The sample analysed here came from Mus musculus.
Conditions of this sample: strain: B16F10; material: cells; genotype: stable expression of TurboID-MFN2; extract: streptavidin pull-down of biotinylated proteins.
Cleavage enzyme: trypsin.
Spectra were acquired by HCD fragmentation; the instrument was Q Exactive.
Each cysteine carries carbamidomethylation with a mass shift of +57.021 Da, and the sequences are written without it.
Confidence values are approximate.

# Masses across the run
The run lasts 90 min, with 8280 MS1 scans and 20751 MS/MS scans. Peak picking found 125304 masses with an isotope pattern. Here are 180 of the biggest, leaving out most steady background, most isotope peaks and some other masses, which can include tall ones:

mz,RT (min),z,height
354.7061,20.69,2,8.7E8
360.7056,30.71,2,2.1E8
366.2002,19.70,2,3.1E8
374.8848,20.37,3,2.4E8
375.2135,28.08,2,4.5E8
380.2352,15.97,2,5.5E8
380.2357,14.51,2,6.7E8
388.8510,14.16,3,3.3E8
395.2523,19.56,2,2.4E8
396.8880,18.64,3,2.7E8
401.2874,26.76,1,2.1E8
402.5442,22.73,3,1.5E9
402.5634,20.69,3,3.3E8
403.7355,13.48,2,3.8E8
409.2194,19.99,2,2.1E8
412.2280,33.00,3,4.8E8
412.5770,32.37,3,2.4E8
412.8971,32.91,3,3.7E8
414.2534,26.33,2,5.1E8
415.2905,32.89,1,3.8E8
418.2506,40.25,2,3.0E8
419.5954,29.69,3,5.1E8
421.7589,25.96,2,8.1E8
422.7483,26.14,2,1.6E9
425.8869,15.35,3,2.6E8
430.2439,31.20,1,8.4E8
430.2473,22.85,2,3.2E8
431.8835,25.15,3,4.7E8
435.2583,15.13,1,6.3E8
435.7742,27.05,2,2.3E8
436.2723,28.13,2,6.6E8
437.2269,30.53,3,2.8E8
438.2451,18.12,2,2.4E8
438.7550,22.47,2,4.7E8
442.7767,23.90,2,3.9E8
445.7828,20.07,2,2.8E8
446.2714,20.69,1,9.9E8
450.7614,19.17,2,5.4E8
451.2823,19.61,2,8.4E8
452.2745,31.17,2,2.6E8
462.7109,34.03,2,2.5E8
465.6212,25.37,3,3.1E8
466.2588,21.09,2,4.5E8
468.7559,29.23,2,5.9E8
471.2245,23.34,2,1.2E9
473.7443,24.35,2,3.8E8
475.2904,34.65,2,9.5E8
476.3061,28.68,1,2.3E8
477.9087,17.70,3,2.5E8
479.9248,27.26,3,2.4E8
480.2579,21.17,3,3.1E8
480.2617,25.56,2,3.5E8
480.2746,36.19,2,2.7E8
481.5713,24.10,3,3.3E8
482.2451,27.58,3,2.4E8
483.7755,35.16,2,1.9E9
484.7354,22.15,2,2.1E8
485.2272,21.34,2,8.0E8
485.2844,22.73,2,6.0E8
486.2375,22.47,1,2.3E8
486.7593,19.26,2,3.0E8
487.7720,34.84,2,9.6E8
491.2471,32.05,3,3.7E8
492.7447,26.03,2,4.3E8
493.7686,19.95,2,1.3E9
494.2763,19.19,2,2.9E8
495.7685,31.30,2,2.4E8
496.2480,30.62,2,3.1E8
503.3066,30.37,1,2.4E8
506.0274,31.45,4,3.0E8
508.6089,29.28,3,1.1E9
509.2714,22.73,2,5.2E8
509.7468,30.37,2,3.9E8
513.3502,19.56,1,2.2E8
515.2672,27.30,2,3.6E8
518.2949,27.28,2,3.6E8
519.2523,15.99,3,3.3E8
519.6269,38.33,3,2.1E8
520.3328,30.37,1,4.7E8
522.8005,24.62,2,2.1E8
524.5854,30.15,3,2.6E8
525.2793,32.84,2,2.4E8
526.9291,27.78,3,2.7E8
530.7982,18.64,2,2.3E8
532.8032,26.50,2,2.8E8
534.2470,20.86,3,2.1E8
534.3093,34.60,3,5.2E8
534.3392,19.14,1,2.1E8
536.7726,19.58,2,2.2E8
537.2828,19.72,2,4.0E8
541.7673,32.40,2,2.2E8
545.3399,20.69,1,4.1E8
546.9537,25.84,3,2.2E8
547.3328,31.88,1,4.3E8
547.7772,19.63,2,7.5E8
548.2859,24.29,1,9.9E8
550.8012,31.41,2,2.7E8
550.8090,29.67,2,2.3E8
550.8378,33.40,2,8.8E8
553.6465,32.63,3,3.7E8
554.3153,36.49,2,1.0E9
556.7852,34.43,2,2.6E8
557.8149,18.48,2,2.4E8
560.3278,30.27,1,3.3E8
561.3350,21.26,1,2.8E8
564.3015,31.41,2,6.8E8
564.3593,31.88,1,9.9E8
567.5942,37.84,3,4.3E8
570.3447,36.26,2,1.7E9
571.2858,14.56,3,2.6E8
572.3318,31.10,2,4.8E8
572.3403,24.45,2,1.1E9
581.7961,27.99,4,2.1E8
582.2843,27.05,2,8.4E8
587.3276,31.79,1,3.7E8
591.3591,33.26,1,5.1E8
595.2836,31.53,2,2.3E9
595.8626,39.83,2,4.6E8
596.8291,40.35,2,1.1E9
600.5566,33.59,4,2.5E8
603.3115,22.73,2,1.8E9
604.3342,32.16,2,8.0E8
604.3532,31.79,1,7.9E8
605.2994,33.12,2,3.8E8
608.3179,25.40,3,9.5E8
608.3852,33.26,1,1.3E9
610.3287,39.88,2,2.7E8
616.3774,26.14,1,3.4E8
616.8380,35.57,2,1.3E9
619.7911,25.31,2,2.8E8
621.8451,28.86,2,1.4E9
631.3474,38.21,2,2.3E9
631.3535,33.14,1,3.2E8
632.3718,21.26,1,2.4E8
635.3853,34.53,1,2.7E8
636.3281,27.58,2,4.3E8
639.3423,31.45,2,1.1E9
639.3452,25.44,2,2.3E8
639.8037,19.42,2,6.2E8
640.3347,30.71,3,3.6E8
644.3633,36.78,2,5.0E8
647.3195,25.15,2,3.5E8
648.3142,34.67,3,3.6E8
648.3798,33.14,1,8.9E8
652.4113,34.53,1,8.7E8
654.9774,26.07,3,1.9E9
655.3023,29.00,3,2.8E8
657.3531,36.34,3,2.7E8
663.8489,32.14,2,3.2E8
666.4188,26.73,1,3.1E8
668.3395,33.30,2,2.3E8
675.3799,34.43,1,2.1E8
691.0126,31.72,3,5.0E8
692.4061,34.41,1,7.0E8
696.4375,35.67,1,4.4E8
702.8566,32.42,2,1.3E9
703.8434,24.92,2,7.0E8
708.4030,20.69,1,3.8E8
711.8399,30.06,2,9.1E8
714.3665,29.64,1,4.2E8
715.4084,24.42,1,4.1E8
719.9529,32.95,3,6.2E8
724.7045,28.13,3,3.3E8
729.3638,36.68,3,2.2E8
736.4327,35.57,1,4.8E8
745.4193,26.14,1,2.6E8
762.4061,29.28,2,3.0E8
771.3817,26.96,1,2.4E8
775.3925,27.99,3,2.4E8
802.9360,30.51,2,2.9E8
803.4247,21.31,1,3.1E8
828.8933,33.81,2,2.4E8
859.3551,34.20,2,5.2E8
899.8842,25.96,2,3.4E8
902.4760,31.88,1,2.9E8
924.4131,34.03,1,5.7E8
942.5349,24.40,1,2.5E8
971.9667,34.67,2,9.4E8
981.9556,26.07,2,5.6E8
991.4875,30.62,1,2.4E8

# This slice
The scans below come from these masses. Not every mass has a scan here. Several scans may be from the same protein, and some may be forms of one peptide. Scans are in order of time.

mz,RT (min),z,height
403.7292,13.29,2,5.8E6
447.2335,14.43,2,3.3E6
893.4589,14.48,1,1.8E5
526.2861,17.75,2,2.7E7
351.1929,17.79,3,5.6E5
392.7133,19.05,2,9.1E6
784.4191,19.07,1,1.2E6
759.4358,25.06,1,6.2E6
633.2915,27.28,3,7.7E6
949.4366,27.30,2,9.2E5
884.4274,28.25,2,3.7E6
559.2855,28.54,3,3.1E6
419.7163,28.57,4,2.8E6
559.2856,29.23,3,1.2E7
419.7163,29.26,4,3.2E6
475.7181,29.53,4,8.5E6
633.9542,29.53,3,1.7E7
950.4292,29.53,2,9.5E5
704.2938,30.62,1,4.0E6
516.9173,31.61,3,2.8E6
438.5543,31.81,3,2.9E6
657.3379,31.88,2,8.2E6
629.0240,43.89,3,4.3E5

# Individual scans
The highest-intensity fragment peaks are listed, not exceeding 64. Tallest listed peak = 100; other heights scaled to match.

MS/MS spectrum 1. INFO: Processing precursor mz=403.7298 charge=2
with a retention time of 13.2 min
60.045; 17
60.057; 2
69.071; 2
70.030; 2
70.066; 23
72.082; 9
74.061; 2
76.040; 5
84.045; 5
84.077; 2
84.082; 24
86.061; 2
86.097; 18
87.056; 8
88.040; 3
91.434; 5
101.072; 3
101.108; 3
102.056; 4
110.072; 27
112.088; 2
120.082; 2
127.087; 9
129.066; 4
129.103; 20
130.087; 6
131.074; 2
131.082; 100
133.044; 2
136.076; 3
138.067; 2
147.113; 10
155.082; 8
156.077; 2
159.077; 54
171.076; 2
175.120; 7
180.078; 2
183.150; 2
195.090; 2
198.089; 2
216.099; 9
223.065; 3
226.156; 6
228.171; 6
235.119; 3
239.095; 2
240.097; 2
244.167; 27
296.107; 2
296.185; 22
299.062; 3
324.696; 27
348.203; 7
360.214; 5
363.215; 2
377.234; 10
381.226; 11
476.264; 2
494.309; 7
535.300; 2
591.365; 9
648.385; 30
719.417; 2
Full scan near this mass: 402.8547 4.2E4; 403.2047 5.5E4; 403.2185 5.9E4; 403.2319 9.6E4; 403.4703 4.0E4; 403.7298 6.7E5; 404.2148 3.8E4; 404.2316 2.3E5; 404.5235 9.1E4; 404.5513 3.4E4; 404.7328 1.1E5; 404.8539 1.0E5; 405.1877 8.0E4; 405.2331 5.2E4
Interpretation: SAGPLHPK
Reliability: 99%
Competing matches: nothing close
Annotated peaks:
60.045; 17 = a1+
60.057; 2 = unknown
69.071; 2 = unknown
70.030; 2 = unknown
70.066; 23 = Imm-P
72.082; 9 = unknown
74.061; 2 = unknown
76.040; 5 = unknown
84.045; 5 = unknown
84.077; 2 = unknown
84.082; 24 = Imm-K-NH3
86.061; 2 = unknown
86.097; 18 = Imm-L/I
87.056; 8 = unknown
88.040; 3 = unknown
91.434; 5 = unknown
101.072; 3 = internal AG-CO
101.108; 3 = Imm-K
102.056; 4 = unknown
110.072; 27 = Imm-H
112.088; 2 = unknown
120.082; 2 = unknown
127.087; 9 = internal GP-CO
129.066; 4 = internal AG
129.103; 20 = y1-H2O+
130.087; 6 = y1-NH3+
131.074; 2 = unknown
131.082; 100 = a2+
133.044; 2 = unknown
136.076; 3 = unknown
138.067; 2 = unknown
147.113; 10 = y1+
155.082; 8 = internal GP
156.077; 2 = unknown
159.077; 54 = b2+
171.076; 2 = unknown
175.120; 7 = unknown
180.078; 2 = unknown
183.150; 2 = unknown
195.090; 2 = unknown
198.089; 2 = b3-H2O+
216.099; 9 = b3+
223.065; 3 = unknown
226.156; 6 = y2-H2O+
228.171; 6 = unknown
235.119; 3 = internal HP
239.095; 2 = unknown
240.097; 2 = unknown
244.167; 27 = y2+
296.107; 2 = unknown
296.185; 22 = y5++
299.062; 3 = unknown
324.696; 27 = y6++
348.203; 7 = internal PLH
360.214; 5 = y7++
363.215; 2 = y3-H2O+
377.234; 10 = unknown
381.226; 11 = y3+
476.264; 2 = unknown
494.309; 7 = y4+
535.300; 2 = unknown
591.365; 9 = y5+
648.385; 30 = y6+
719.417; 2 = y7+

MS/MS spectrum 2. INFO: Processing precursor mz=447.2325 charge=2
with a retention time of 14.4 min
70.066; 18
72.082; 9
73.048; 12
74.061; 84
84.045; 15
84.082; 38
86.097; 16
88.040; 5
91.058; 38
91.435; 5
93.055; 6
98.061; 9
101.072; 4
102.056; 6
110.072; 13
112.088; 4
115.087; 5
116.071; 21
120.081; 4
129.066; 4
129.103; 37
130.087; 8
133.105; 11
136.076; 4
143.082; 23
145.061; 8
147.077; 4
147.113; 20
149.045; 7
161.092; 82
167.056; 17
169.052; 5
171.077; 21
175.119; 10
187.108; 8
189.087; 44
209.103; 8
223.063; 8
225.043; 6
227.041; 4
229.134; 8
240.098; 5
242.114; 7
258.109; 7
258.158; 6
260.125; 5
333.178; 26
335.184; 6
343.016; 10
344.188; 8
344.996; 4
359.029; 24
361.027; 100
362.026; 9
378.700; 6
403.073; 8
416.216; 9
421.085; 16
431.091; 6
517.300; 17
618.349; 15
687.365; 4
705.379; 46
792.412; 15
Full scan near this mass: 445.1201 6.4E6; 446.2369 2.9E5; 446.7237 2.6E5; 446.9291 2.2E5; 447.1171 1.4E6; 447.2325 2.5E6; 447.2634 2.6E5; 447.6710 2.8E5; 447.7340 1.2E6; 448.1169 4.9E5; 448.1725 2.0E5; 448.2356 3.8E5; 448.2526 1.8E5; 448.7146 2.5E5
Interpretation: TSSTALGEK
Reliability: 99%
Competing matches: nothing close
Annotated peaks:
70.066; 18 = unknown
72.082; 9 = unknown
73.048; 12 = unknown
74.061; 84 = a1+
84.045; 15 = Imm-E-H2O
84.082; 38 = Imm-K-NH3
86.097; 16 = Imm-L/I
88.040; 5 = unknown
91.058; 38 = unknown
91.435; 5 = unknown
93.055; 6 = unknown
98.061; 9 = unknown
101.072; 4 = unknown
102.056; 6 = Imm-E
110.072; 13 = unknown
112.088; 4 = unknown
115.087; 5 = unknown
116.071; 21 = unknown
120.081; 4 = unknown
129.066; 4 = unknown
129.103; 37 = y1-H2O+
130.087; 8 = y1-NH3+
133.105; 11 = unknown
136.076; 4 = unknown
143.082; 23 = unknown
145.061; 8 = unknown
147.077; 4 = unknown
147.113; 20 = y1+
149.045; 7 = unknown
161.092; 82 = a2+
167.056; 17 = unknown
169.052; 5 = unknown
171.077; 21 = b2-H2O+
175.119; 10 = unknown
187.108; 8 = unknown
189.087; 44 = b2+
209.103; 8 = unknown
223.063; 8 = unknown
225.043; 6 = unknown
227.041; 4 = unknown
229.134; 8 = unknown
240.098; 5 = unknown
242.114; 7 = internal STA-H2O
258.109; 7 = b3-H2O+
258.158; 6 = unknown
260.125; 5 = internal STA
333.178; 26 = y3+
335.184; 6 = unknown
343.016; 10 = unknown
344.188; 8 = y7-H2O++
344.996; 4 = unknown
359.029; 24 = unknown
361.027; 100 = unknown
362.026; 9 = unknown
378.700; 6 = unknown
403.073; 8 = unknown
416.216; 9 = unknown
421.085; 16 = unknown
431.091; 6 = unknown
517.300; 17 = y5+
618.349; 15 = y6+
687.365; 4 = y7-H2O+
705.379; 46 = y7+
792.412; 15 = y8+

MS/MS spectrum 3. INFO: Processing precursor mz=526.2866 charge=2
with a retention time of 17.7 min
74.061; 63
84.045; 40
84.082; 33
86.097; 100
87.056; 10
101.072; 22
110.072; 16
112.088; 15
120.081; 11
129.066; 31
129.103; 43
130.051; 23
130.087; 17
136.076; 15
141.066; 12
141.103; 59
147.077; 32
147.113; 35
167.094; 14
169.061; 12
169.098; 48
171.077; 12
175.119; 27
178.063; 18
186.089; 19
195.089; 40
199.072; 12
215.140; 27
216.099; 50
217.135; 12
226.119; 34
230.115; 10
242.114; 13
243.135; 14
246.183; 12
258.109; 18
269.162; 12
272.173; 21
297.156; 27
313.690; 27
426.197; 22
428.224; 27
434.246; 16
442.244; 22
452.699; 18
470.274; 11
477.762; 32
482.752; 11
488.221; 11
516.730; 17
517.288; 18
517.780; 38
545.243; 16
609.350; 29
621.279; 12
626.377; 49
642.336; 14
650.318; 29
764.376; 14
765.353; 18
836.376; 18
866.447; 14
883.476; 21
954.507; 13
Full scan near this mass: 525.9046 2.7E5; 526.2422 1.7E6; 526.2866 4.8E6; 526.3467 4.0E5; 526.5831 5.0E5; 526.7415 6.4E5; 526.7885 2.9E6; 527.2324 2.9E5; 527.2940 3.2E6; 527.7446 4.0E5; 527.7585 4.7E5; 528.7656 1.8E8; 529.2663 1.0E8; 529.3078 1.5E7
Interpretation: PAGAEPTRPR
Reliability: 99%
Competing matches: nothing close
Annotated peaks:
74.061; 63 = Imm-T
84.045; 40 = Imm-E-H2O
84.082; 33 = unknown
86.097; 100 = unknown
87.056; 10 = unknown
101.072; 22 = unknown
110.072; 16 = unknown
112.088; 15 = Imm-R-NH3
120.081; 11 = unknown
129.066; 31 = unknown
129.103; 43 = unknown
130.051; 23 = unknown
130.087; 17 = unknown
136.076; 15 = unknown
141.066; 12 = unknown
141.103; 59 = a2+
147.077; 32 = unknown
147.113; 35 = unknown
167.094; 14 = unknown
169.061; 12 = unknown
169.098; 48 = b2+
171.077; 12 = unknown
175.119; 27 = y1+
178.063; 18 = unknown
186.089; 19 = unknown
195.089; 40 = unknown
199.072; 12 = unknown
215.140; 27 = unknown
216.099; 50 = unknown
217.135; 12 = unknown
226.119; 34 = b3+
230.115; 10 = unknown
242.114; 13 = unknown
243.135; 14 = unknown
246.183; 12 = unknown
258.109; 18 = internal GAE
269.162; 12 = a4+
272.173; 21 = y2+
297.156; 27 = b4+
313.690; 27 = y5++
426.197; 22 = b5+
428.224; 27 = unknown
434.246; 16 = unknown
442.244; 22 = y8++
452.699; 18 = unknown
470.274; 11 = unknown
477.762; 32 = y9++
482.752; 11 = unknown
488.221; 11 = unknown
516.730; 17 = unknown
517.288; 18 = parent-H2O++
517.780; 38 = parent-NH3++
545.243; 16 = unknown
609.350; 29 = y5-NH3+
621.279; 12 = unknown
626.377; 49 = y5+
642.336; 14 = unknown
650.318; 29 = unknown
764.376; 14 = unknown
765.353; 18 = unknown
836.376; 18 = unknown
866.447; 14 = y8-NH3+
883.476; 21 = y8+
954.507; 13 = y9+

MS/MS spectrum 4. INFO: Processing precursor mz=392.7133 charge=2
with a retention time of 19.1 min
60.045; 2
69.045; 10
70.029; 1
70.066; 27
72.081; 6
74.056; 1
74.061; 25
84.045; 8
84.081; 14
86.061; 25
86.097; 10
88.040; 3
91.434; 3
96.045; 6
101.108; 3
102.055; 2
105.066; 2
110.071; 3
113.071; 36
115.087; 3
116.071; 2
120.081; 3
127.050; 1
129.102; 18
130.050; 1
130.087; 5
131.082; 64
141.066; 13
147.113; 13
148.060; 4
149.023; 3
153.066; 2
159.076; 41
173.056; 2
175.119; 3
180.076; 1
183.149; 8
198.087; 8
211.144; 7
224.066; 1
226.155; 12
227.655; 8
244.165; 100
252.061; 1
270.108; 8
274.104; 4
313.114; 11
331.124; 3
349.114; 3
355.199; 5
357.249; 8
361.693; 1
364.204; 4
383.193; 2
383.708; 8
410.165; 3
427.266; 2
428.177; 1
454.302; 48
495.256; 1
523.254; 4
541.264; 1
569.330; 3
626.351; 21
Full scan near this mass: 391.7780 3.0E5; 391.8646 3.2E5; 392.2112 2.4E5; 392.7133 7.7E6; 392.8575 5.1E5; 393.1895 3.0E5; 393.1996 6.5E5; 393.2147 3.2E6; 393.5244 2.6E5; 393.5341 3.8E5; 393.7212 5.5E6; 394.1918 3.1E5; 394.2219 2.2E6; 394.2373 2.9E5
Interpretation: GTGDPLPK
Reliability: 99%
Competing matches: nothing close
Annotated peaks:
60.045; 2 = unknown
69.045; 10 = unknown
70.029; 1 = unknown
70.066; 27 = Imm-P
72.081; 6 = unknown
74.056; 1 = unknown
74.061; 25 = Imm-T
84.045; 8 = unknown
84.081; 14 = Imm-K-NH3
86.061; 25 = unknown
86.097; 10 = Imm-L/I
88.040; 3 = Imm-D
91.434; 3 = unknown
96.045; 6 = unknown
101.108; 3 = Imm-K
102.055; 2 = unknown
105.066; 2 = unknown
110.071; 3 = unknown
113.071; 36 = unknown
115.087; 3 = unknown
116.071; 2 = unknown
120.081; 3 = unknown
127.050; 1 = unknown
129.102; 18 = y1-H2O+
130.050; 1 = unknown
130.087; 5 = y1-NH3+
131.082; 64 = a2+
141.066; 13 = b2-H2O+
147.113; 13 = y1+
148.060; 4 = unknown
149.023; 3 = unknown
153.066; 2 = unknown
159.076; 41 = b2+
173.056; 2 = internal GD
175.119; 3 = unknown
180.076; 1 = unknown
183.149; 8 = internal PL-CO
198.087; 8 = b3-H2O+
211.144; 7 = internal PL
224.066; 1 = unknown
226.155; 12 = y2-H2O+
227.655; 8 = y4++
244.165; 100 = y2+
252.061; 1 = unknown
270.108; 8 = internal GDP
274.104; 4 = internal TGD
313.114; 11 = b4-H2O+
331.124; 3 = b4+
349.114; 3 = unknown
355.199; 5 = y7-H2O++
357.249; 8 = y3+
361.693; 1 = unknown
364.204; 4 = y7++
383.193; 2 = internal GDPL
383.708; 8 = parent-H2O++
410.165; 3 = b5-H2O+
427.266; 2 = unknown
428.177; 1 = b5+
454.302; 48 = y4+
495.256; 1 = unknown
523.254; 4 = b6-H2O+
541.264; 1 = b6+
569.330; 3 = y5+
626.351; 21 = y6+

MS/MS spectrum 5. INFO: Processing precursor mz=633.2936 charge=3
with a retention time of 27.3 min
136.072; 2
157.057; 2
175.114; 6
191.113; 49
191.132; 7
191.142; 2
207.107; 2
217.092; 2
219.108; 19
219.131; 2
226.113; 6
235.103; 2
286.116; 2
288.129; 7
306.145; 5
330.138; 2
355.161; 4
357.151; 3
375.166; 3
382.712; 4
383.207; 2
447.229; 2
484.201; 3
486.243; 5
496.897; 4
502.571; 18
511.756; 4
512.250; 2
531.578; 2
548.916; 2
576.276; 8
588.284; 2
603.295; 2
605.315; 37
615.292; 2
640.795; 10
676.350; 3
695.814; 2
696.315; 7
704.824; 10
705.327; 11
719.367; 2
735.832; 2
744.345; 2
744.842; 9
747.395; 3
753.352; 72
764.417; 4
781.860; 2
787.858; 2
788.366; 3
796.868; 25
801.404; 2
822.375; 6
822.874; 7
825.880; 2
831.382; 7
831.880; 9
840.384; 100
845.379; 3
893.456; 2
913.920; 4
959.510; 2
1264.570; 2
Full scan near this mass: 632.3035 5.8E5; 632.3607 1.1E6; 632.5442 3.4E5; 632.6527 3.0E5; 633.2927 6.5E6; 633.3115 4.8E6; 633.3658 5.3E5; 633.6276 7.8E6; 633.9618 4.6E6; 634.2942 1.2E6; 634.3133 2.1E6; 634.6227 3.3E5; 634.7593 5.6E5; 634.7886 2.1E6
Interpretation: AFSSPQEEEEAGFTGRR
Reliability: 99%
Competing matches: nothing close
Annotated peaks:
136.072; 2 = unknown
157.057; 2 = unknown
175.114; 6 = unknown
191.113; 49 = unknown
191.132; 7 = unknown
191.142; 2 = unknown
207.107; 2 = unknown
217.092; 2 = unknown
219.108; 19 = unknown
219.131; 2 = unknown
226.113; 6 = unknown
235.103; 2 = unknown
286.116; 2 = unknown
288.129; 7 = unknown
306.145; 5 = b3+
330.138; 2 = unknown
355.161; 4 = internal PQE
357.151; 3 = unknown
375.166; 3 = b4-H2O+
382.712; 4 = y7++
383.207; 2 = unknown
447.229; 2 = y8++
484.201; 3 = internal PQEE
486.243; 5 = unknown
496.897; 4 = unknown
502.571; 18 = unknown
511.756; 4 = y9++
512.250; 2 = unknown
531.578; 2 = y14+++
548.916; 2 = unknown
576.276; 8 = y10++
588.284; 2 = unknown
603.295; 2 = unknown
605.315; 37 = unknown
615.292; 2 = unknown
640.795; 10 = y11++
676.350; 3 = y6-NH3+
695.814; 2 = y12-H2O++
696.315; 7 = y12-NH3++
704.824; 10 = y12++
705.327; 11 = y12++ isotope
719.367; 2 = unknown
735.832; 2 = unknown
744.345; 2 = y13-H2O++
744.842; 9 = y13-NH3++
747.395; 3 = y7-NH3+
753.352; 72 = y13++
764.417; 4 = y7+
781.860; 2 = unknown
787.858; 2 = y14-H2O++
788.366; 3 = y14-H2O++ isotope
796.868; 25 = y14++
801.404; 2 = unknown
822.375; 6 = unknown
822.874; 7 = unknown
825.880; 2 = unknown
831.382; 7 = y15-H2O++
831.880; 9 = y15-NH3++
840.384; 100 = y15++
845.379; 3 = unknown
893.456; 2 = y8+
913.920; 4 = y16++
959.510; 2 = unknown
1264.570; 2 = unknown

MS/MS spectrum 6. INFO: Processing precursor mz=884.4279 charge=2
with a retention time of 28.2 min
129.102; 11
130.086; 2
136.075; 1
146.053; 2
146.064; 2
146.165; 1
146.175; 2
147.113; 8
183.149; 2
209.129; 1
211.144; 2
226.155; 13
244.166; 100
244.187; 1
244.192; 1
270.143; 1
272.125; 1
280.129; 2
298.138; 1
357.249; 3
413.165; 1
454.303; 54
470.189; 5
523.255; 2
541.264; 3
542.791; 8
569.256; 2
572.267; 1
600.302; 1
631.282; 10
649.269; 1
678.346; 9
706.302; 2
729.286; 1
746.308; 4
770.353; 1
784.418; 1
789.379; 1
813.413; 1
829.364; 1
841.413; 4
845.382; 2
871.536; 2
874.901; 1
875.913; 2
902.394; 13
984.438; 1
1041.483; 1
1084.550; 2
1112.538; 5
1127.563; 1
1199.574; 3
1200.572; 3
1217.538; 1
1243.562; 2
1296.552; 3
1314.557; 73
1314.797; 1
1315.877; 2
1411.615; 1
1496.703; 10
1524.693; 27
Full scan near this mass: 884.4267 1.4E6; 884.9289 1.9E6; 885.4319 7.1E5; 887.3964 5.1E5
Against scan 4, the neutral mass is about 983.43 Da heavier. The peaks in common include scan 4's y1+, y2+, y3+ and y4+. Shifted by that mass: scan 4's b4+ to 1314.557 (b14+ here), b5+ to 1411.615 (b15+ here), b6+ to 1524.693 (b16+ here).
Interpretation: (pyro)-QSVDGVDSGRGTGDPLPK
Reliability: 99%
Competing matches: nothing close
Annotated peaks:
129.102; 11 = y1-H2O+
130.086; 2 = y1-NH3+
136.075; 1 = unknown
146.053; 2 = unknown
146.064; 2 = unknown
146.165; 1 = unknown
146.175; 2 = unknown
147.113; 8 = y1+
183.149; 2 = internal PL-CO
209.129; 1 = unknown
211.144; 2 = internal PL
226.155; 13 = y2-H2O+
244.166; 100 = y2+
244.187; 1 = unknown
244.192; 1 = unknown
270.143; 1 = a3+
272.125; 1 = internal VDG
280.129; 2 = b3-H2O+
298.138; 1 = b3+
357.249; 3 = y3+
413.165; 1 = b4+
454.303; 54 = y4+
470.189; 5 = b5+
523.255; 2 = unknown
541.264; 3 = a6+
542.791; 8 = y11++
569.256; 2 = b6+
572.267; 1 = unknown
600.302; 1 = y12++
631.282; 10 = unknown
649.269; 1 = b14-NH3++
678.346; 9 = y14++
706.302; 2 = b15++
729.286; 1 = unknown
746.308; 4 = unknown
770.353; 1 = unknown
784.418; 1 = y8+
789.379; 1 = unknown
813.413; 1 = unknown
829.364; 1 = unknown
841.413; 4 = unknown
845.382; 2 = unknown
871.536; 2 = unknown
874.901; 1 = unknown
875.913; 2 = parent-NH3++
902.394; 13 = unknown
984.438; 1 = b10+
1041.483; 1 = unknown
1084.550; 2 = unknown
1112.538; 5 = unknown
1127.563; 1 = unknown
1199.574; 3 = unknown
1200.572; 3 = unknown
1217.538; 1 = unknown
1243.562; 2 = unknown
1296.552; 3 = b14-H2O+
1314.557; 73 = b14+
1314.797; 1 = unknown
1315.877; 2 = unknown
1411.615; 1 = b15+
1496.703; 10 = a16+
1524.693; 27 = b16+

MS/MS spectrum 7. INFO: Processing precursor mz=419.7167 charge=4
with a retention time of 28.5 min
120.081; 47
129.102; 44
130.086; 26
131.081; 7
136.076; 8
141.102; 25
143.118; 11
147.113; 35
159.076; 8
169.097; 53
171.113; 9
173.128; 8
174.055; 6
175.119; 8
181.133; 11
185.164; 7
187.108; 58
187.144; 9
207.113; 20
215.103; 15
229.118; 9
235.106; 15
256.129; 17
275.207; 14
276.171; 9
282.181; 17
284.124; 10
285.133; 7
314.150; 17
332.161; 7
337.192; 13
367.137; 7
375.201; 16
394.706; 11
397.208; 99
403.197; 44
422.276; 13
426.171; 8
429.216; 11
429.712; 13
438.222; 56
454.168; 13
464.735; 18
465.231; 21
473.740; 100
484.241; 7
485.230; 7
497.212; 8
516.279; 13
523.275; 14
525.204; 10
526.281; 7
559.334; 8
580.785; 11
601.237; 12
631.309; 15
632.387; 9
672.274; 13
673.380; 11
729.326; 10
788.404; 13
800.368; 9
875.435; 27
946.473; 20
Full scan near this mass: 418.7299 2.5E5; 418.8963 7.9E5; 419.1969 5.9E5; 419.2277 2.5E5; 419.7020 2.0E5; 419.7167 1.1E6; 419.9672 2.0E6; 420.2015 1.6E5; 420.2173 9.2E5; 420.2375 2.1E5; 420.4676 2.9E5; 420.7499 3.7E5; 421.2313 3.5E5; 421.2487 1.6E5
Interpretation: FSPALDVASDNHFKK
Reliability: 99%
Competing matches: nothing close
Annotated peaks:
120.081; 47 = Imm-F
129.102; 44 = y1-H2O+
130.086; 26 = y1-NH3+
131.081; 7 = internal AS-CO
136.076; 8 = unknown
141.102; 25 = internal PA-CO
143.118; 11 = internal VA-CO
147.113; 35 = y1+
159.076; 8 = internal AS
169.097; 53 = internal PA
171.113; 9 = internal VA
173.128; 8 = unknown
174.055; 6 = unknown
175.119; 8 = unknown
181.133; 11 = unknown
185.164; 7 = unknown
187.108; 58 = internal DV-CO
187.144; 9 = unknown
207.113; 20 = a2+
215.103; 15 = internal DV
229.118; 9 = internal LD
235.106; 15 = b2+
256.129; 17 = internal SPA
275.207; 14 = y2+
276.171; 9 = internal FK
282.181; 17 = internal PAL
284.124; 10 = unknown
285.133; 7 = internal HF
314.150; 17 = b3-H2O+
332.161; 7 = b3+
337.192; 13 = y5++
367.137; 7 = internal DNH
375.201; 16 = a4+
394.706; 11 = y6++
397.208; 99 = internal PALD
403.197; 44 = b4+
422.276; 13 = y3+
426.171; 8 = unknown
429.216; 11 = y7-H2O++
429.712; 13 = y7-NH3++
438.222; 56 = y7++
454.168; 13 = internal SDNH
464.735; 18 = y8-H2O++
465.231; 21 = y8-NH3++
473.740; 100 = y8++
484.241; 7 = unknown
485.230; 7 = unknown
497.212; 8 = unknown
516.279; 13 = b5+
523.275; 14 = y9++
525.204; 10 = unknown
526.281; 7 = unknown
559.334; 8 = y4+
580.785; 11 = y10++
601.237; 12 = unknown
631.309; 15 = b6+
632.387; 9 = unknown
672.274; 13 = unknown
673.380; 11 = y5+
729.326; 10 = unknown
788.404; 13 = y6+
800.368; 9 = unknown
875.435; 27 = y7+
946.473; 20 = y8+

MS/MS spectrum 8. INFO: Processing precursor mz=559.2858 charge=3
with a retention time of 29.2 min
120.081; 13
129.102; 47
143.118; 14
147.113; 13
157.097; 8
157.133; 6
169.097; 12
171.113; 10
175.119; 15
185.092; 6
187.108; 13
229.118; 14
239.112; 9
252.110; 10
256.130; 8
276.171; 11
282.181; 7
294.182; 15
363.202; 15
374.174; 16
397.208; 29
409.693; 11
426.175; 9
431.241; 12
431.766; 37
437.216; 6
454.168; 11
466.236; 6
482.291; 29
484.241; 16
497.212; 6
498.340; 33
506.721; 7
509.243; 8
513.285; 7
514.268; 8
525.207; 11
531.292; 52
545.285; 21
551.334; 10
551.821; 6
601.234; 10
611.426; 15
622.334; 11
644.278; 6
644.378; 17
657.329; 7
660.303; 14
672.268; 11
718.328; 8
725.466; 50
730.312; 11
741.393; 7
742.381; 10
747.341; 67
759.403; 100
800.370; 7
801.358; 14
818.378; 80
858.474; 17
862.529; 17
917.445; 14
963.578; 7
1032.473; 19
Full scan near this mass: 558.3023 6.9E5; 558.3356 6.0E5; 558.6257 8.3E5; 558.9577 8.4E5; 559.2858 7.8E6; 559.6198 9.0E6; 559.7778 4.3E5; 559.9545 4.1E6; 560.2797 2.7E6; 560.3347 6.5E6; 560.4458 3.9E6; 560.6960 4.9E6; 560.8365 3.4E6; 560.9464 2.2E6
Interpretation: KFSPALDVASDNHFK
Reliability: 99%
Competing matches: nothing close
Annotated peaks:
120.081; 13 = Imm-F
129.102; 47 = y1-H2O+
143.118; 14 = internal VA-CO
147.113; 13 = y1+
157.097; 8 = internal SP-CO
157.133; 6 = unknown
169.097; 12 = internal PA
171.113; 10 = internal VA
175.119; 15 = unknown
185.092; 6 = internal SP
187.108; 13 = unknown
229.118; 14 = internal LD
239.112; 9 = unknown
252.110; 10 = internal NH
256.130; 8 = internal SPA
276.171; 11 = b2+
282.181; 7 = internal PAL
294.182; 15 = y2+
363.202; 15 = b3+
374.174; 16 = y6++
397.208; 29 = internal PALD
409.693; 11 = y7++
426.175; 9 = unknown
431.241; 12 = y3+
431.766; 37 = unknown
437.216; 6 = unknown
454.168; 11 = internal SDNH
466.236; 6 = unknown
482.291; 29 = unknown
484.241; 16 = unknown
497.212; 6 = unknown
498.340; 33 = unknown
506.721; 7 = unknown
509.243; 8 = unknown
513.285; 7 = b5-H2O+
514.268; 8 = b5-NH3+
525.207; 11 = unknown
531.292; 52 = b5+
545.285; 21 = y4+
551.334; 10 = unknown
551.821; 6 = unknown
601.234; 10 = unknown
611.426; 15 = unknown
622.334; 11 = unknown
644.278; 6 = unknown
644.378; 17 = b6+
657.329; 7 = y12++
660.303; 14 = y5+
672.268; 11 = unknown
718.328; 8 = unknown
725.466; 50 = unknown
730.312; 11 = y6-NH3+
741.393; 7 = b7-H2O+
742.381; 10 = b7-NH3+
747.341; 67 = y6+
759.403; 100 = b7+
800.370; 7 = y7-H2O+
801.358; 14 = y7-NH3+
818.378; 80 = y7+
858.474; 17 = b8+
862.529; 17 = unknown
917.445; 14 = y8+
963.578; 7 = unknown
1032.473; 19 = y9+

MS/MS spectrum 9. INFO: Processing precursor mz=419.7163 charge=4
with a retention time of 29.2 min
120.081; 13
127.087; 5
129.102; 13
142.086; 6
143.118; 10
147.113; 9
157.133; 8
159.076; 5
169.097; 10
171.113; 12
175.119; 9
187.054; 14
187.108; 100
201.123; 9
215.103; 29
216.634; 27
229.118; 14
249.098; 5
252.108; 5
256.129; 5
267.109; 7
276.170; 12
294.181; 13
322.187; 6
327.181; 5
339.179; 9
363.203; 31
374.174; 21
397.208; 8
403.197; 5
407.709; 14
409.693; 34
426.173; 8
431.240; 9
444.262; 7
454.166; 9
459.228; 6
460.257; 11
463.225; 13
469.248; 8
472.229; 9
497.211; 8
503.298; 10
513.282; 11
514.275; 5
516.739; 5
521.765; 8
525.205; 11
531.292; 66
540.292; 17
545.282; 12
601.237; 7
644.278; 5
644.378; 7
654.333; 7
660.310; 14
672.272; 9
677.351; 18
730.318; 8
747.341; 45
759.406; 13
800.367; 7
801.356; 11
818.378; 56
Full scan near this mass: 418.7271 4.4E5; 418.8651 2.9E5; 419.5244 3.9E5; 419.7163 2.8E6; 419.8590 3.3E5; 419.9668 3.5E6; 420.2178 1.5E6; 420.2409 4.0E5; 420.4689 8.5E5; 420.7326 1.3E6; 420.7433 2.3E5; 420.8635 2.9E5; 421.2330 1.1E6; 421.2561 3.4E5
Same neutral mass as scan 8, at another charge and at about the same time. The peaks in common include scan 8's y2+, y3+, y4+, y5+, y6+, y6++, y7+ and y7++.
Interpretation: KFSPALDVASDNHFK
Reliability: 99%
Competing matches: nothing close
Annotated peaks:
120.081; 13 = Imm-F
127.087; 5 = unknown
129.102; 13 = y1-H2O+
142.086; 6 = unknown
143.118; 10 = internal VA-CO
147.113; 9 = y1+
157.133; 8 = unknown
159.076; 5 = internal AS
169.097; 10 = internal PA
171.113; 12 = internal VA
175.119; 9 = unknown
187.054; 14 = unknown
187.108; 100 = internal DV-CO
201.123; 9 = internal LD-CO
215.103; 29 = internal DV
216.634; 27 = unknown
229.118; 14 = internal LD
249.098; 5 = unknown
252.108; 5 = internal NH
256.129; 5 = internal SPA
267.109; 7 = unknown
276.170; 12 = b2+
294.181; 13 = y2+
322.187; 6 = unknown
327.181; 5 = unknown
339.179; 9 = unknown
363.203; 31 = b3+
374.174; 21 = y6++
397.208; 8 = internal PALD
403.197; 5 = internal FSPA
407.709; 14 = unknown
409.693; 34 = y7++
426.173; 8 = unknown
431.240; 9 = y3+
444.262; 7 = unknown
454.166; 9 = internal SDNH
459.228; 6 = y8++
460.257; 11 = b4+
463.225; 13 = unknown
469.248; 8 = unknown
472.229; 9 = unknown
497.211; 8 = unknown
503.298; 10 = a5+
513.282; 11 = b5-H2O+
514.275; 5 = unknown
516.739; 5 = y9++
521.765; 8 = unknown
525.205; 11 = unknown
531.292; 66 = b5+
540.292; 17 = unknown
545.282; 12 = y4+
601.237; 7 = unknown
644.278; 5 = unknown
644.378; 7 = b6+
654.333; 7 = unknown
660.310; 14 = y5+
672.272; 9 = unknown
677.351; 18 = unknown
730.318; 8 = y6-NH3+
747.341; 45 = y6+
759.406; 13 = b7+
800.367; 7 = y7-H2O+
801.356; 11 = y7-NH3+
818.378; 56 = y7+

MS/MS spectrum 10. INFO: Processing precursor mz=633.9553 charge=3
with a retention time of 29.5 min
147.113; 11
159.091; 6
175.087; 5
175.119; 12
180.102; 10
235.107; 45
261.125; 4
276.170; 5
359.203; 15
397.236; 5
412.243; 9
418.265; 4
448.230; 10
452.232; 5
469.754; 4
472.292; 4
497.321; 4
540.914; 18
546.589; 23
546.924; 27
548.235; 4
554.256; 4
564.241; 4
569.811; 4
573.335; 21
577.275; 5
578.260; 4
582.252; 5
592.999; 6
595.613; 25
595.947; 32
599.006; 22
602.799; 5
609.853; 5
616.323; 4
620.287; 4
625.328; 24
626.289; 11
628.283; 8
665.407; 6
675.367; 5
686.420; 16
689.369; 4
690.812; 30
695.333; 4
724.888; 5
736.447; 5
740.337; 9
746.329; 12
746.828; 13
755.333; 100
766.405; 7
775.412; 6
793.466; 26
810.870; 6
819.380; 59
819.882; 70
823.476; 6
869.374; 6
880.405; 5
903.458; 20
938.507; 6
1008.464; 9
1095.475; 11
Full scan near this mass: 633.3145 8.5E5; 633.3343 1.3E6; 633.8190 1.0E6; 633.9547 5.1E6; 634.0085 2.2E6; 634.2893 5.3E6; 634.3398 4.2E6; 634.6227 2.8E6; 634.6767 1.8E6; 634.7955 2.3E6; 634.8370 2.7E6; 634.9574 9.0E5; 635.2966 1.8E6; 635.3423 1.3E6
Interpretation: DFKEERPEEYESWR
Reliability: 99%
Competing matches: nothing close
Annotated peaks:
147.113; 11 = unknown
159.091; 6 = Imm-W
175.087; 5 = unknown
175.119; 12 = y1+
180.102; 10 = unknown
235.107; 45 = a2+
261.125; 4 = unknown
276.170; 5 = unknown
359.203; 15 = unknown
397.236; 5 = unknown
412.243; 9 = unknown
418.265; 4 = unknown
448.230; 10 = y3+
452.232; 5 = unknown
469.754; 4 = unknown
472.292; 4 = unknown
497.321; 4 = unknown
540.914; 18 = unknown
546.589; 23 = y12+++
546.924; 27 = y12+++ isotope
548.235; 4 = y8++
554.256; 4 = unknown
564.241; 4 = unknown
569.811; 4 = unknown
573.335; 21 = unknown
577.275; 5 = y4+
578.260; 4 = unknown
582.252; 5 = unknown
592.999; 6 = unknown
595.613; 25 = y13+++
595.947; 32 = y13+++ isotope
599.006; 22 = unknown
602.799; 5 = unknown
609.853; 5 = unknown
616.323; 4 = unknown
620.287; 4 = unknown
625.328; 24 = unknown
626.289; 11 = y9++
628.283; 8 = parent-NH3+++
665.407; 6 = unknown
675.367; 5 = unknown
686.420; 16 = unknown
689.369; 4 = unknown
690.812; 30 = y10++
695.333; 4 = unknown
724.888; 5 = unknown
736.447; 5 = unknown
740.337; 9 = y5+
746.329; 12 = y11-H2O++
746.828; 13 = y11-H2O++ isotope
755.333; 100 = y11++
766.405; 7 = unknown
775.412; 6 = unknown
793.466; 26 = unknown
810.870; 6 = y12-NH3++
819.380; 59 = y12++
819.882; 70 = y12++ isotope
823.476; 6 = unknown
869.374; 6 = y6+
880.405; 5 = unknown
903.458; 20 = unknown
938.507; 6 = unknown
1008.464; 9 = unknown
1095.475; 11 = y8+

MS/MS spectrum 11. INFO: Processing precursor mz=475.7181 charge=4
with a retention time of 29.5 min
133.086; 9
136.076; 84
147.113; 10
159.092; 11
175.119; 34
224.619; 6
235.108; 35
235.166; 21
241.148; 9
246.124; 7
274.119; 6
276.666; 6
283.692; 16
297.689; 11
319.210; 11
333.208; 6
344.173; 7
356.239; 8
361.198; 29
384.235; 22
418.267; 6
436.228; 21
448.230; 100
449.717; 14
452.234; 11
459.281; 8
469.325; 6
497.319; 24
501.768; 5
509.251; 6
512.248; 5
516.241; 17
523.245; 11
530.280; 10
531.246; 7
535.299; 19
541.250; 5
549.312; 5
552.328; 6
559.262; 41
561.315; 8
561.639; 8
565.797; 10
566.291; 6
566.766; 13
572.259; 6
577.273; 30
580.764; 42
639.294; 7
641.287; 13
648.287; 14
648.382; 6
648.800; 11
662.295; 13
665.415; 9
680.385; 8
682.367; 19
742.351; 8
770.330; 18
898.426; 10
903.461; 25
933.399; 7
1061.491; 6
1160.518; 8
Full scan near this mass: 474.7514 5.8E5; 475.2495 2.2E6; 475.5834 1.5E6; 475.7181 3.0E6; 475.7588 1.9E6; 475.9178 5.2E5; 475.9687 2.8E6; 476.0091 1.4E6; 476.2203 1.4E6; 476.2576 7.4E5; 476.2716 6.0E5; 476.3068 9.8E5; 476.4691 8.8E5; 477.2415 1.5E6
Same neutral mass as scan 10, in a different charge state and at about the same time. Recurring here: scan 10's y1+, y3+ and y4+.
Interpretation: DFKEERPEEYESWR
Reliability: 90%
Competing matches: nothing close
Annotated peaks:
133.086; 9 = unknown
136.076; 84 = Imm-Y
147.113; 10 = unknown
159.092; 11 = Imm-W
175.119; 34 = y1+
224.619; 6 = y3++
235.108; 35 = a2+
235.166; 21 = unknown
241.148; 9 = unknown
246.124; 7 = internal SW-CO
274.119; 6 = internal SW
276.666; 6 = unknown
283.692; 16 = unknown
297.689; 11 = unknown
319.210; 11 = unknown
333.208; 6 = unknown
344.173; 7 = y2-NH3+
356.239; 8 = unknown
361.198; 29 = y2+
384.235; 22 = unknown
418.267; 6 = unknown
436.228; 21 = unknown
448.230; 100 = y3+
449.717; 14 = unknown
452.234; 11 = unknown
459.281; 8 = unknown
469.325; 6 = unknown
497.319; 24 = unknown
501.768; 5 = unknown
509.251; 6 = unknown
512.248; 5 = internal EERP
516.241; 17 = b8++
523.245; 11 = unknown
530.280; 10 = unknown
531.246; 7 = unknown
535.299; 19 = unknown
541.250; 5 = unknown
549.312; 5 = unknown
552.328; 6 = unknown
559.262; 41 = y4-H2O+
561.315; 8 = unknown
561.639; 8 = unknown
565.797; 10 = unknown
566.291; 6 = unknown
566.766; 13 = unknown
572.259; 6 = unknown
577.273; 30 = y4+
580.764; 42 = b9++
639.294; 7 = unknown
641.287; 13 = unknown
648.287; 14 = unknown
648.382; 6 = unknown
648.800; 11 = unknown
662.295; 13 = b10++
665.415; 9 = unknown
680.385; 8 = unknown
682.367; 19 = unknown
742.351; 8 = unknown
770.330; 18 = b12++
898.426; 10 = unknown
903.461; 25 = unknown
933.399; 7 = unknown
1061.491; 6 = unknown
1160.518; 8 = b9+

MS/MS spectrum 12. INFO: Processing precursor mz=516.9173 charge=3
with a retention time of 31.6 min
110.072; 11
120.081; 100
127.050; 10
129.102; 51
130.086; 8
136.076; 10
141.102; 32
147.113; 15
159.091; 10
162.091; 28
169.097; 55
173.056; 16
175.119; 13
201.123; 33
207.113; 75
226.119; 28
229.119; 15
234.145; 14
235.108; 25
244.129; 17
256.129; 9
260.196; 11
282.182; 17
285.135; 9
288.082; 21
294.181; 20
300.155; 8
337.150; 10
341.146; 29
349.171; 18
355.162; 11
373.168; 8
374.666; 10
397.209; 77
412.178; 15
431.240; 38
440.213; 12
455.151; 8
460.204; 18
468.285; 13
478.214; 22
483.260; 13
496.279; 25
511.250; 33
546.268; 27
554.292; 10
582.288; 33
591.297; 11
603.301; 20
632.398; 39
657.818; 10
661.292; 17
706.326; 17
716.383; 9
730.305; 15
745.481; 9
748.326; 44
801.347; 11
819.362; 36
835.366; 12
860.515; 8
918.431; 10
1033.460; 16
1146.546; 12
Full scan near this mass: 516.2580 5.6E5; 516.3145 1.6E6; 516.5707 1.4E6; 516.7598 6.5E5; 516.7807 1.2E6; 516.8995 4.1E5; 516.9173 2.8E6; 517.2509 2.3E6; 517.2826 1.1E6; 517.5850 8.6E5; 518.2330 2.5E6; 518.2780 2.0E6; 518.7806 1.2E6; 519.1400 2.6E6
Compared with scan 8, this peptide measures about 127.11 Da lighter. Shared peaks include that scan's y1+, y2+ and y3+.
Interpretation: FSPALDVASDN(deam)HFK
Reliability: 99%
Competing matches: nothing close
Annotated peaks:
110.072; 11 = Imm-H
120.081; 100 = Imm-F
127.050; 10 = unknown
129.102; 51 = y1-H2O+
130.086; 8 = y1-NH3+
136.076; 10 = unknown
141.102; 32 = unknown
147.113; 15 = y1+
159.091; 10 = unknown
162.091; 28 = unknown
169.097; 55 = unknown
173.056; 16 = unknown
175.119; 13 = unknown
201.123; 33 = unknown
207.113; 75 = a2+
226.119; 28 = unknown
229.119; 15 = unknown
234.145; 14 = unknown
235.108; 25 = b2+
244.129; 17 = unknown
256.129; 9 = internal SPA
260.196; 11 = unknown
282.182; 17 = internal PAL
285.135; 9 = unknown
288.082; 21 = unknown
294.181; 20 = y2+
300.155; 8 = internal ALD
337.150; 10 = unknown
341.146; 29 = unknown
349.171; 18 = unknown
355.162; 11 = unknown
373.168; 8 = unknown
374.666; 10 = y6++
397.209; 77 = internal PALD
412.178; 15 = unknown
431.240; 38 = y3+
440.213; 12 = unknown
455.151; 8 = internal SDN(deam)H
460.204; 18 = unknown
468.285; 13 = unknown
478.214; 22 = unknown
483.260; 13 = unknown
496.279; 25 = internal PALDV
511.250; 33 = unknown
546.268; 27 = y4+
554.292; 10 = unknown
582.288; 33 = unknown
591.297; 11 = unknown
603.301; 20 = unknown
632.398; 39 = unknown
657.818; 10 = y12++
661.292; 17 = y5+
706.326; 17 = unknown
716.383; 9 = unknown
730.305; 15 = unknown
745.481; 9 = unknown
748.326; 44 = y6+
801.347; 11 = y7-H2O+
819.362; 36 = y7+
835.366; 12 = unknown
860.515; 8 = unknown
918.431; 10 = y8+
1033.460; 16 = y9+
1146.546; 12 = y10+

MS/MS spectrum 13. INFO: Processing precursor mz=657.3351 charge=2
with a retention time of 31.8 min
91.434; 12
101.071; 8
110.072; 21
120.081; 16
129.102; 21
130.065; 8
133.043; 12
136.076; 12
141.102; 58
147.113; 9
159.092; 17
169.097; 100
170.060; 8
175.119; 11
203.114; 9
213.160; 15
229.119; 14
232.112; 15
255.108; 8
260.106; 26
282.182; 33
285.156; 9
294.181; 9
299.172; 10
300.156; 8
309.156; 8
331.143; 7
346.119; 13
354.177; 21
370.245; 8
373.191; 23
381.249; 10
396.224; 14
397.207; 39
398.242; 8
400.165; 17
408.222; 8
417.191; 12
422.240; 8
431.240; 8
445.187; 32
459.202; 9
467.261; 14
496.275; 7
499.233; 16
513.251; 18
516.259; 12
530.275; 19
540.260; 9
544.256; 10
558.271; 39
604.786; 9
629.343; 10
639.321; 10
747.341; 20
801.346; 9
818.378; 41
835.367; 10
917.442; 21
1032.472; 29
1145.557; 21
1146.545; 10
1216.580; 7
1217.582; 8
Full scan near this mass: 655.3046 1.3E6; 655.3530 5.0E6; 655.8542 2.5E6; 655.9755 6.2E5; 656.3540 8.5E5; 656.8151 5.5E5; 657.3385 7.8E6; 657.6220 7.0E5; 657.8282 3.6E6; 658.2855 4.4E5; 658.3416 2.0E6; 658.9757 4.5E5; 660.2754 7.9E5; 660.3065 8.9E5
Compared with scan 8, this peptide measures about 362.18 Da lighter. Shared peaks include that scan's y1+, y2+, y3+, y6+, y7+, y8+ and y9+.
Interpretation: PALDVASDNHFK
Reliability: 90%
Competing matches: nothing close
Annotated peaks:
91.434; 12 = unknown
101.071; 8 = unknown
110.072; 21 = Imm-H
120.081; 16 = Imm-F
129.102; 21 = y1-H2O+
130.065; 8 = unknown
133.043; 12 = unknown
136.076; 12 = unknown
141.102; 58 = a2+
147.113; 9 = y1+
159.092; 17 = unknown
169.097; 100 = b2+
170.060; 8 = unknown
175.119; 11 = unknown
203.114; 9 = unknown
213.160; 15 = unknown
229.119; 14 = internal LD
232.112; 15 = unknown
255.108; 8 = unknown
260.106; 26 = unknown
282.182; 33 = b3+
285.156; 9 = unknown
294.181; 9 = y2+
299.172; 10 = unknown
300.156; 8 = internal ALD
309.156; 8 = unknown
331.143; 7 = unknown
346.119; 13 = unknown
354.177; 21 = unknown
370.245; 8 = unknown
373.191; 23 = unknown
381.249; 10 = unknown
396.224; 14 = unknown
397.207; 39 = b4+
398.242; 8 = unknown
400.165; 17 = unknown
408.222; 8 = unknown
417.191; 12 = unknown
422.240; 8 = unknown
431.240; 8 = y3+
445.187; 32 = unknown
459.202; 9 = unknown
467.261; 14 = unknown
496.275; 7 = b5+
499.233; 16 = unknown
513.251; 18 = unknown
516.259; 12 = unknown
530.275; 19 = unknown
540.260; 9 = unknown
544.256; 10 = unknown
558.271; 39 = unknown
604.786; 9 = unknown
629.343; 10 = unknown
639.321; 10 = unknown
747.341; 20 = y6+
801.346; 9 = y7-NH3+
818.378; 41 = y7+
835.367; 10 = unknown
917.442; 21 = y8+
1032.472; 29 = y9+
1145.557; 21 = y10+
1146.545; 10 = unknown
1216.580; 7 = y11+
1217.582; 8 = y11+ isotope

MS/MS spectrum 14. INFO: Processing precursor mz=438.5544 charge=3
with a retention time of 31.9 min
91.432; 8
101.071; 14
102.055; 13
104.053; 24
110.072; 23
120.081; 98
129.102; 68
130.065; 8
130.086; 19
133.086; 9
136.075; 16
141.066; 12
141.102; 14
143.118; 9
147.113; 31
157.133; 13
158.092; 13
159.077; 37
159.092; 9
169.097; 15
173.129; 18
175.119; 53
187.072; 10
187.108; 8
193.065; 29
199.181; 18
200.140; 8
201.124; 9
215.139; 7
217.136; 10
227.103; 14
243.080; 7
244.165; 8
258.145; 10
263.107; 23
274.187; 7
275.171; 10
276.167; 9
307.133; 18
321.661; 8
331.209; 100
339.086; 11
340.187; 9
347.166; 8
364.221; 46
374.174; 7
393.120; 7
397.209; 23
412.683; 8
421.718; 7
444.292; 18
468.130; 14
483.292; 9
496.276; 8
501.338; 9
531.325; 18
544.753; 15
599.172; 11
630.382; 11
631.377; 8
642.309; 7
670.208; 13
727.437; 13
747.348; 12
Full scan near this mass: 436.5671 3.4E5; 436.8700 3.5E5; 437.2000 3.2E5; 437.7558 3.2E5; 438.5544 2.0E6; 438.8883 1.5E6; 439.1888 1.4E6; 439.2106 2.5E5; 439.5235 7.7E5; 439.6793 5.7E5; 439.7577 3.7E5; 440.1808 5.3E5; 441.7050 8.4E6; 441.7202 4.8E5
The same neutral mass as scan 13, in a different charge state and at about the same time. Recurring here: that scan's b2+, b4+, b5+, y1+ and y6+.
Interpretation: PALDVASDNHFK
Reliability: 70%
Competing matches: nothing close
Annotated peaks:
91.432; 8 = unknown
101.071; 14 = unknown
102.055; 13 = unknown
104.053; 24 = unknown
110.072; 23 = Imm-H
120.081; 98 = Imm-F
129.102; 68 = y1-H2O+
130.065; 8 = unknown
130.086; 19 = y1-NH3+
133.086; 9 = unknown
136.075; 16 = unknown
141.066; 12 = unknown
141.102; 14 = a2+
143.118; 9 = unknown
147.113; 31 = y1+
157.133; 13 = unknown
158.092; 13 = unknown
159.077; 37 = unknown
159.092; 9 = unknown
169.097; 15 = b2+
173.129; 18 = unknown
175.119; 53 = unknown
187.072; 10 = unknown
187.108; 8 = unknown
193.065; 29 = unknown
199.181; 18 = unknown
200.140; 8 = unknown
201.124; 9 = unknown
215.139; 7 = unknown
217.136; 10 = unknown
227.103; 14 = unknown
243.080; 7 = unknown
244.165; 8 = unknown
258.145; 10 = internal VAS
263.107; 23 = unknown
274.187; 7 = unknown
275.171; 10 = unknown
276.167; 9 = unknown
307.133; 18 = unknown
321.661; 8 = unknown
331.209; 100 = unknown
339.086; 11 = unknown
340.187; 9 = unknown
347.166; 8 = unknown
364.221; 46 = unknown
374.174; 7 = y6++
393.120; 7 = unknown
397.209; 23 = b4+
412.683; 8 = unknown
421.718; 7 = unknown
444.292; 18 = unknown
468.130; 14 = unknown
483.292; 9 = unknown
496.276; 8 = b5+
501.338; 9 = unknown
531.325; 18 = unknown
544.753; 15 = unknown
599.172; 11 = unknown
630.382; 11 = unknown
631.377; 8 = unknown
642.309; 7 = y5-H2O+
670.208; 13 = unknown
727.437; 13 = unknown
747.348; 12 = y6+

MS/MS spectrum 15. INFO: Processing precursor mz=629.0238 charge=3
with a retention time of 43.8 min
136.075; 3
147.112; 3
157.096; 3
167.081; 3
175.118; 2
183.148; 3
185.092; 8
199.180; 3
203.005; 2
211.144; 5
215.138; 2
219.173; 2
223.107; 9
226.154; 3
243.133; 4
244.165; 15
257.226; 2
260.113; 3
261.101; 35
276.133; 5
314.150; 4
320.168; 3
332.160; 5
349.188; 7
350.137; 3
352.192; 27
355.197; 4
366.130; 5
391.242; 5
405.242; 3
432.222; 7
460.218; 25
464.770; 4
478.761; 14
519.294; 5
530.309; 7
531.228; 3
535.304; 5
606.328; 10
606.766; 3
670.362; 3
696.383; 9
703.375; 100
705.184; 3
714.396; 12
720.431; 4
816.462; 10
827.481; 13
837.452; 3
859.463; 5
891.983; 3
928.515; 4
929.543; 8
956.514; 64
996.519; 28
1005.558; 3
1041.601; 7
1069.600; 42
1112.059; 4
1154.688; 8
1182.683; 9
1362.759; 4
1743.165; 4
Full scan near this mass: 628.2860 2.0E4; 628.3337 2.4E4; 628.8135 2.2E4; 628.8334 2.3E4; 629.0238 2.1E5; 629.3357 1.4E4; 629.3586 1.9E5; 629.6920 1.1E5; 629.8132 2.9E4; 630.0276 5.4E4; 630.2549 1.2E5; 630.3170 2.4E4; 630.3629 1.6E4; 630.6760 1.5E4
Interpretation: YRPLPSLELIPSFQPK
Reliability: 99%
Competing matches: nothing close
Annotated peaks:
136.075; 3 = Imm-Y
147.112; 3 = y1+
157.096; 3 = internal PS-CO
167.081; 3 = internal PS-H2O
175.118; 2 = unknown
183.148; 3 = internal PL-CO
185.092; 8 = internal PS
199.180; 3 = unknown
203.005; 2 = unknown
211.144; 5 = internal PL
215.138; 2 = internal LE-CO
219.173; 2 = unknown
223.107; 9 = unknown
226.154; 3 = y2-H2O+
243.133; 4 = internal LE
244.165; 15 = y2+
257.226; 2 = unknown
260.113; 3 = unknown
261.101; 35 = unknown
276.133; 5 = internal FQ
314.150; 4 = internal PSF-H2O
320.168; 3 = b2+
332.160; 5 = internal PSF
349.188; 7 = b6-NH3++
350.137; 3 = unknown
352.192; 27 = y6++
355.197; 4 = y3-NH3+
366.130; 5 = unknown
391.242; 5 = unknown
405.242; 3 = b7-H2O++
432.222; 7 = unknown
460.218; 25 = internal PSFQ
464.770; 4 = unknown
478.761; 14 = b8++
519.294; 5 = y4+
530.309; 7 = b4+
531.228; 3 = unknown
535.304; 5 = b9++
606.328; 10 = y5+
606.766; 3 = unknown
670.362; 3 = unknown
696.383; 9 = b6-H2O+
703.375; 100 = y6+
705.184; 3 = unknown
714.396; 12 = b6+
720.431; 4 = unknown
816.462; 10 = y7+
827.481; 13 = b7+
837.452; 3 = unknown
859.463; 5 = unknown
891.983; 3 = unknown
928.515; 4 = unknown
929.543; 8 = y8+
956.514; 64 = b8+
996.519; 28 = unknown
1005.558; 3 = unknown
1041.601; 7 = a9+
1069.600; 42 = b9+
1112.059; 4 = unknown
1154.688; 8 = a10+
1182.683; 9 = b10+
1362.759; 4 = unknown
1743.165; 4 = unknown

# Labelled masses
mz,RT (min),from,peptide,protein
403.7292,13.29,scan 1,SAGPLHPK,Eloa
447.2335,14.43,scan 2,TSSTALGEK,Eloa
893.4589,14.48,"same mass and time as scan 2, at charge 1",TSSTALGEK,Eloa
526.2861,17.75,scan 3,PAGAEPTRPR,Eloa
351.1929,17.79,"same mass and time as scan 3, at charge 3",PAGAEPTRPR,Eloa
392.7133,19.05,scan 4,GTGDPLPK,Eloa
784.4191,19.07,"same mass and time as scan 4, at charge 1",GTGDPLPK,Eloa
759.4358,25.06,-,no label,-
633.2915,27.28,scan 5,AFSSPQEEEEAGFTGRR,Eloa
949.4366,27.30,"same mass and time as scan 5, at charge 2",AFSSPQEEEEAGFTGRR,Eloa
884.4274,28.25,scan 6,(pyro)-QSVDGVDSGRGTGDPLPK,Eloa
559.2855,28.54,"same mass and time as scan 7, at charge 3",FSPALDVASDNHFKK,Eloa
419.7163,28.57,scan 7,FSPALDVASDNHFKK,Eloa
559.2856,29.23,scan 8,KFSPALDVASDNHFK,Eloa
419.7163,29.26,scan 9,KFSPALDVASDNHFK,Eloa
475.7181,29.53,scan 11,DFKEERPEEYESWR,Eloa
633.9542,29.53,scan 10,DFKEERPEEYESWR,Eloa
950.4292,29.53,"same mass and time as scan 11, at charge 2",DFKEERPEEYESWR,Eloa
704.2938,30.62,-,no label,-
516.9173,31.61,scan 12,FSPALDVASDN(deam)HFK,Eloa
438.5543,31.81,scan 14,PALDVASDNHFK (uncertain),"Eloa, if the peptide is right"
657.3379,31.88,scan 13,PALDVASDNHFK,Eloa
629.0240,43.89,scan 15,YRPLPSLELIPSFQPK,Eloa

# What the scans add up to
- Scans 1, 2, 3, 4, 5, 6, 7, 8, 9, 10, 11, 12, 13 and 15: 12 peptides of Elongin-A (Eloa, Q8CB77). These scans cover residues 307-322, 338-355, 379-386, 422-430, 463-472, 494-509, 512-528 and 613-626 of its 773 residues. Scan 14 may belong here too.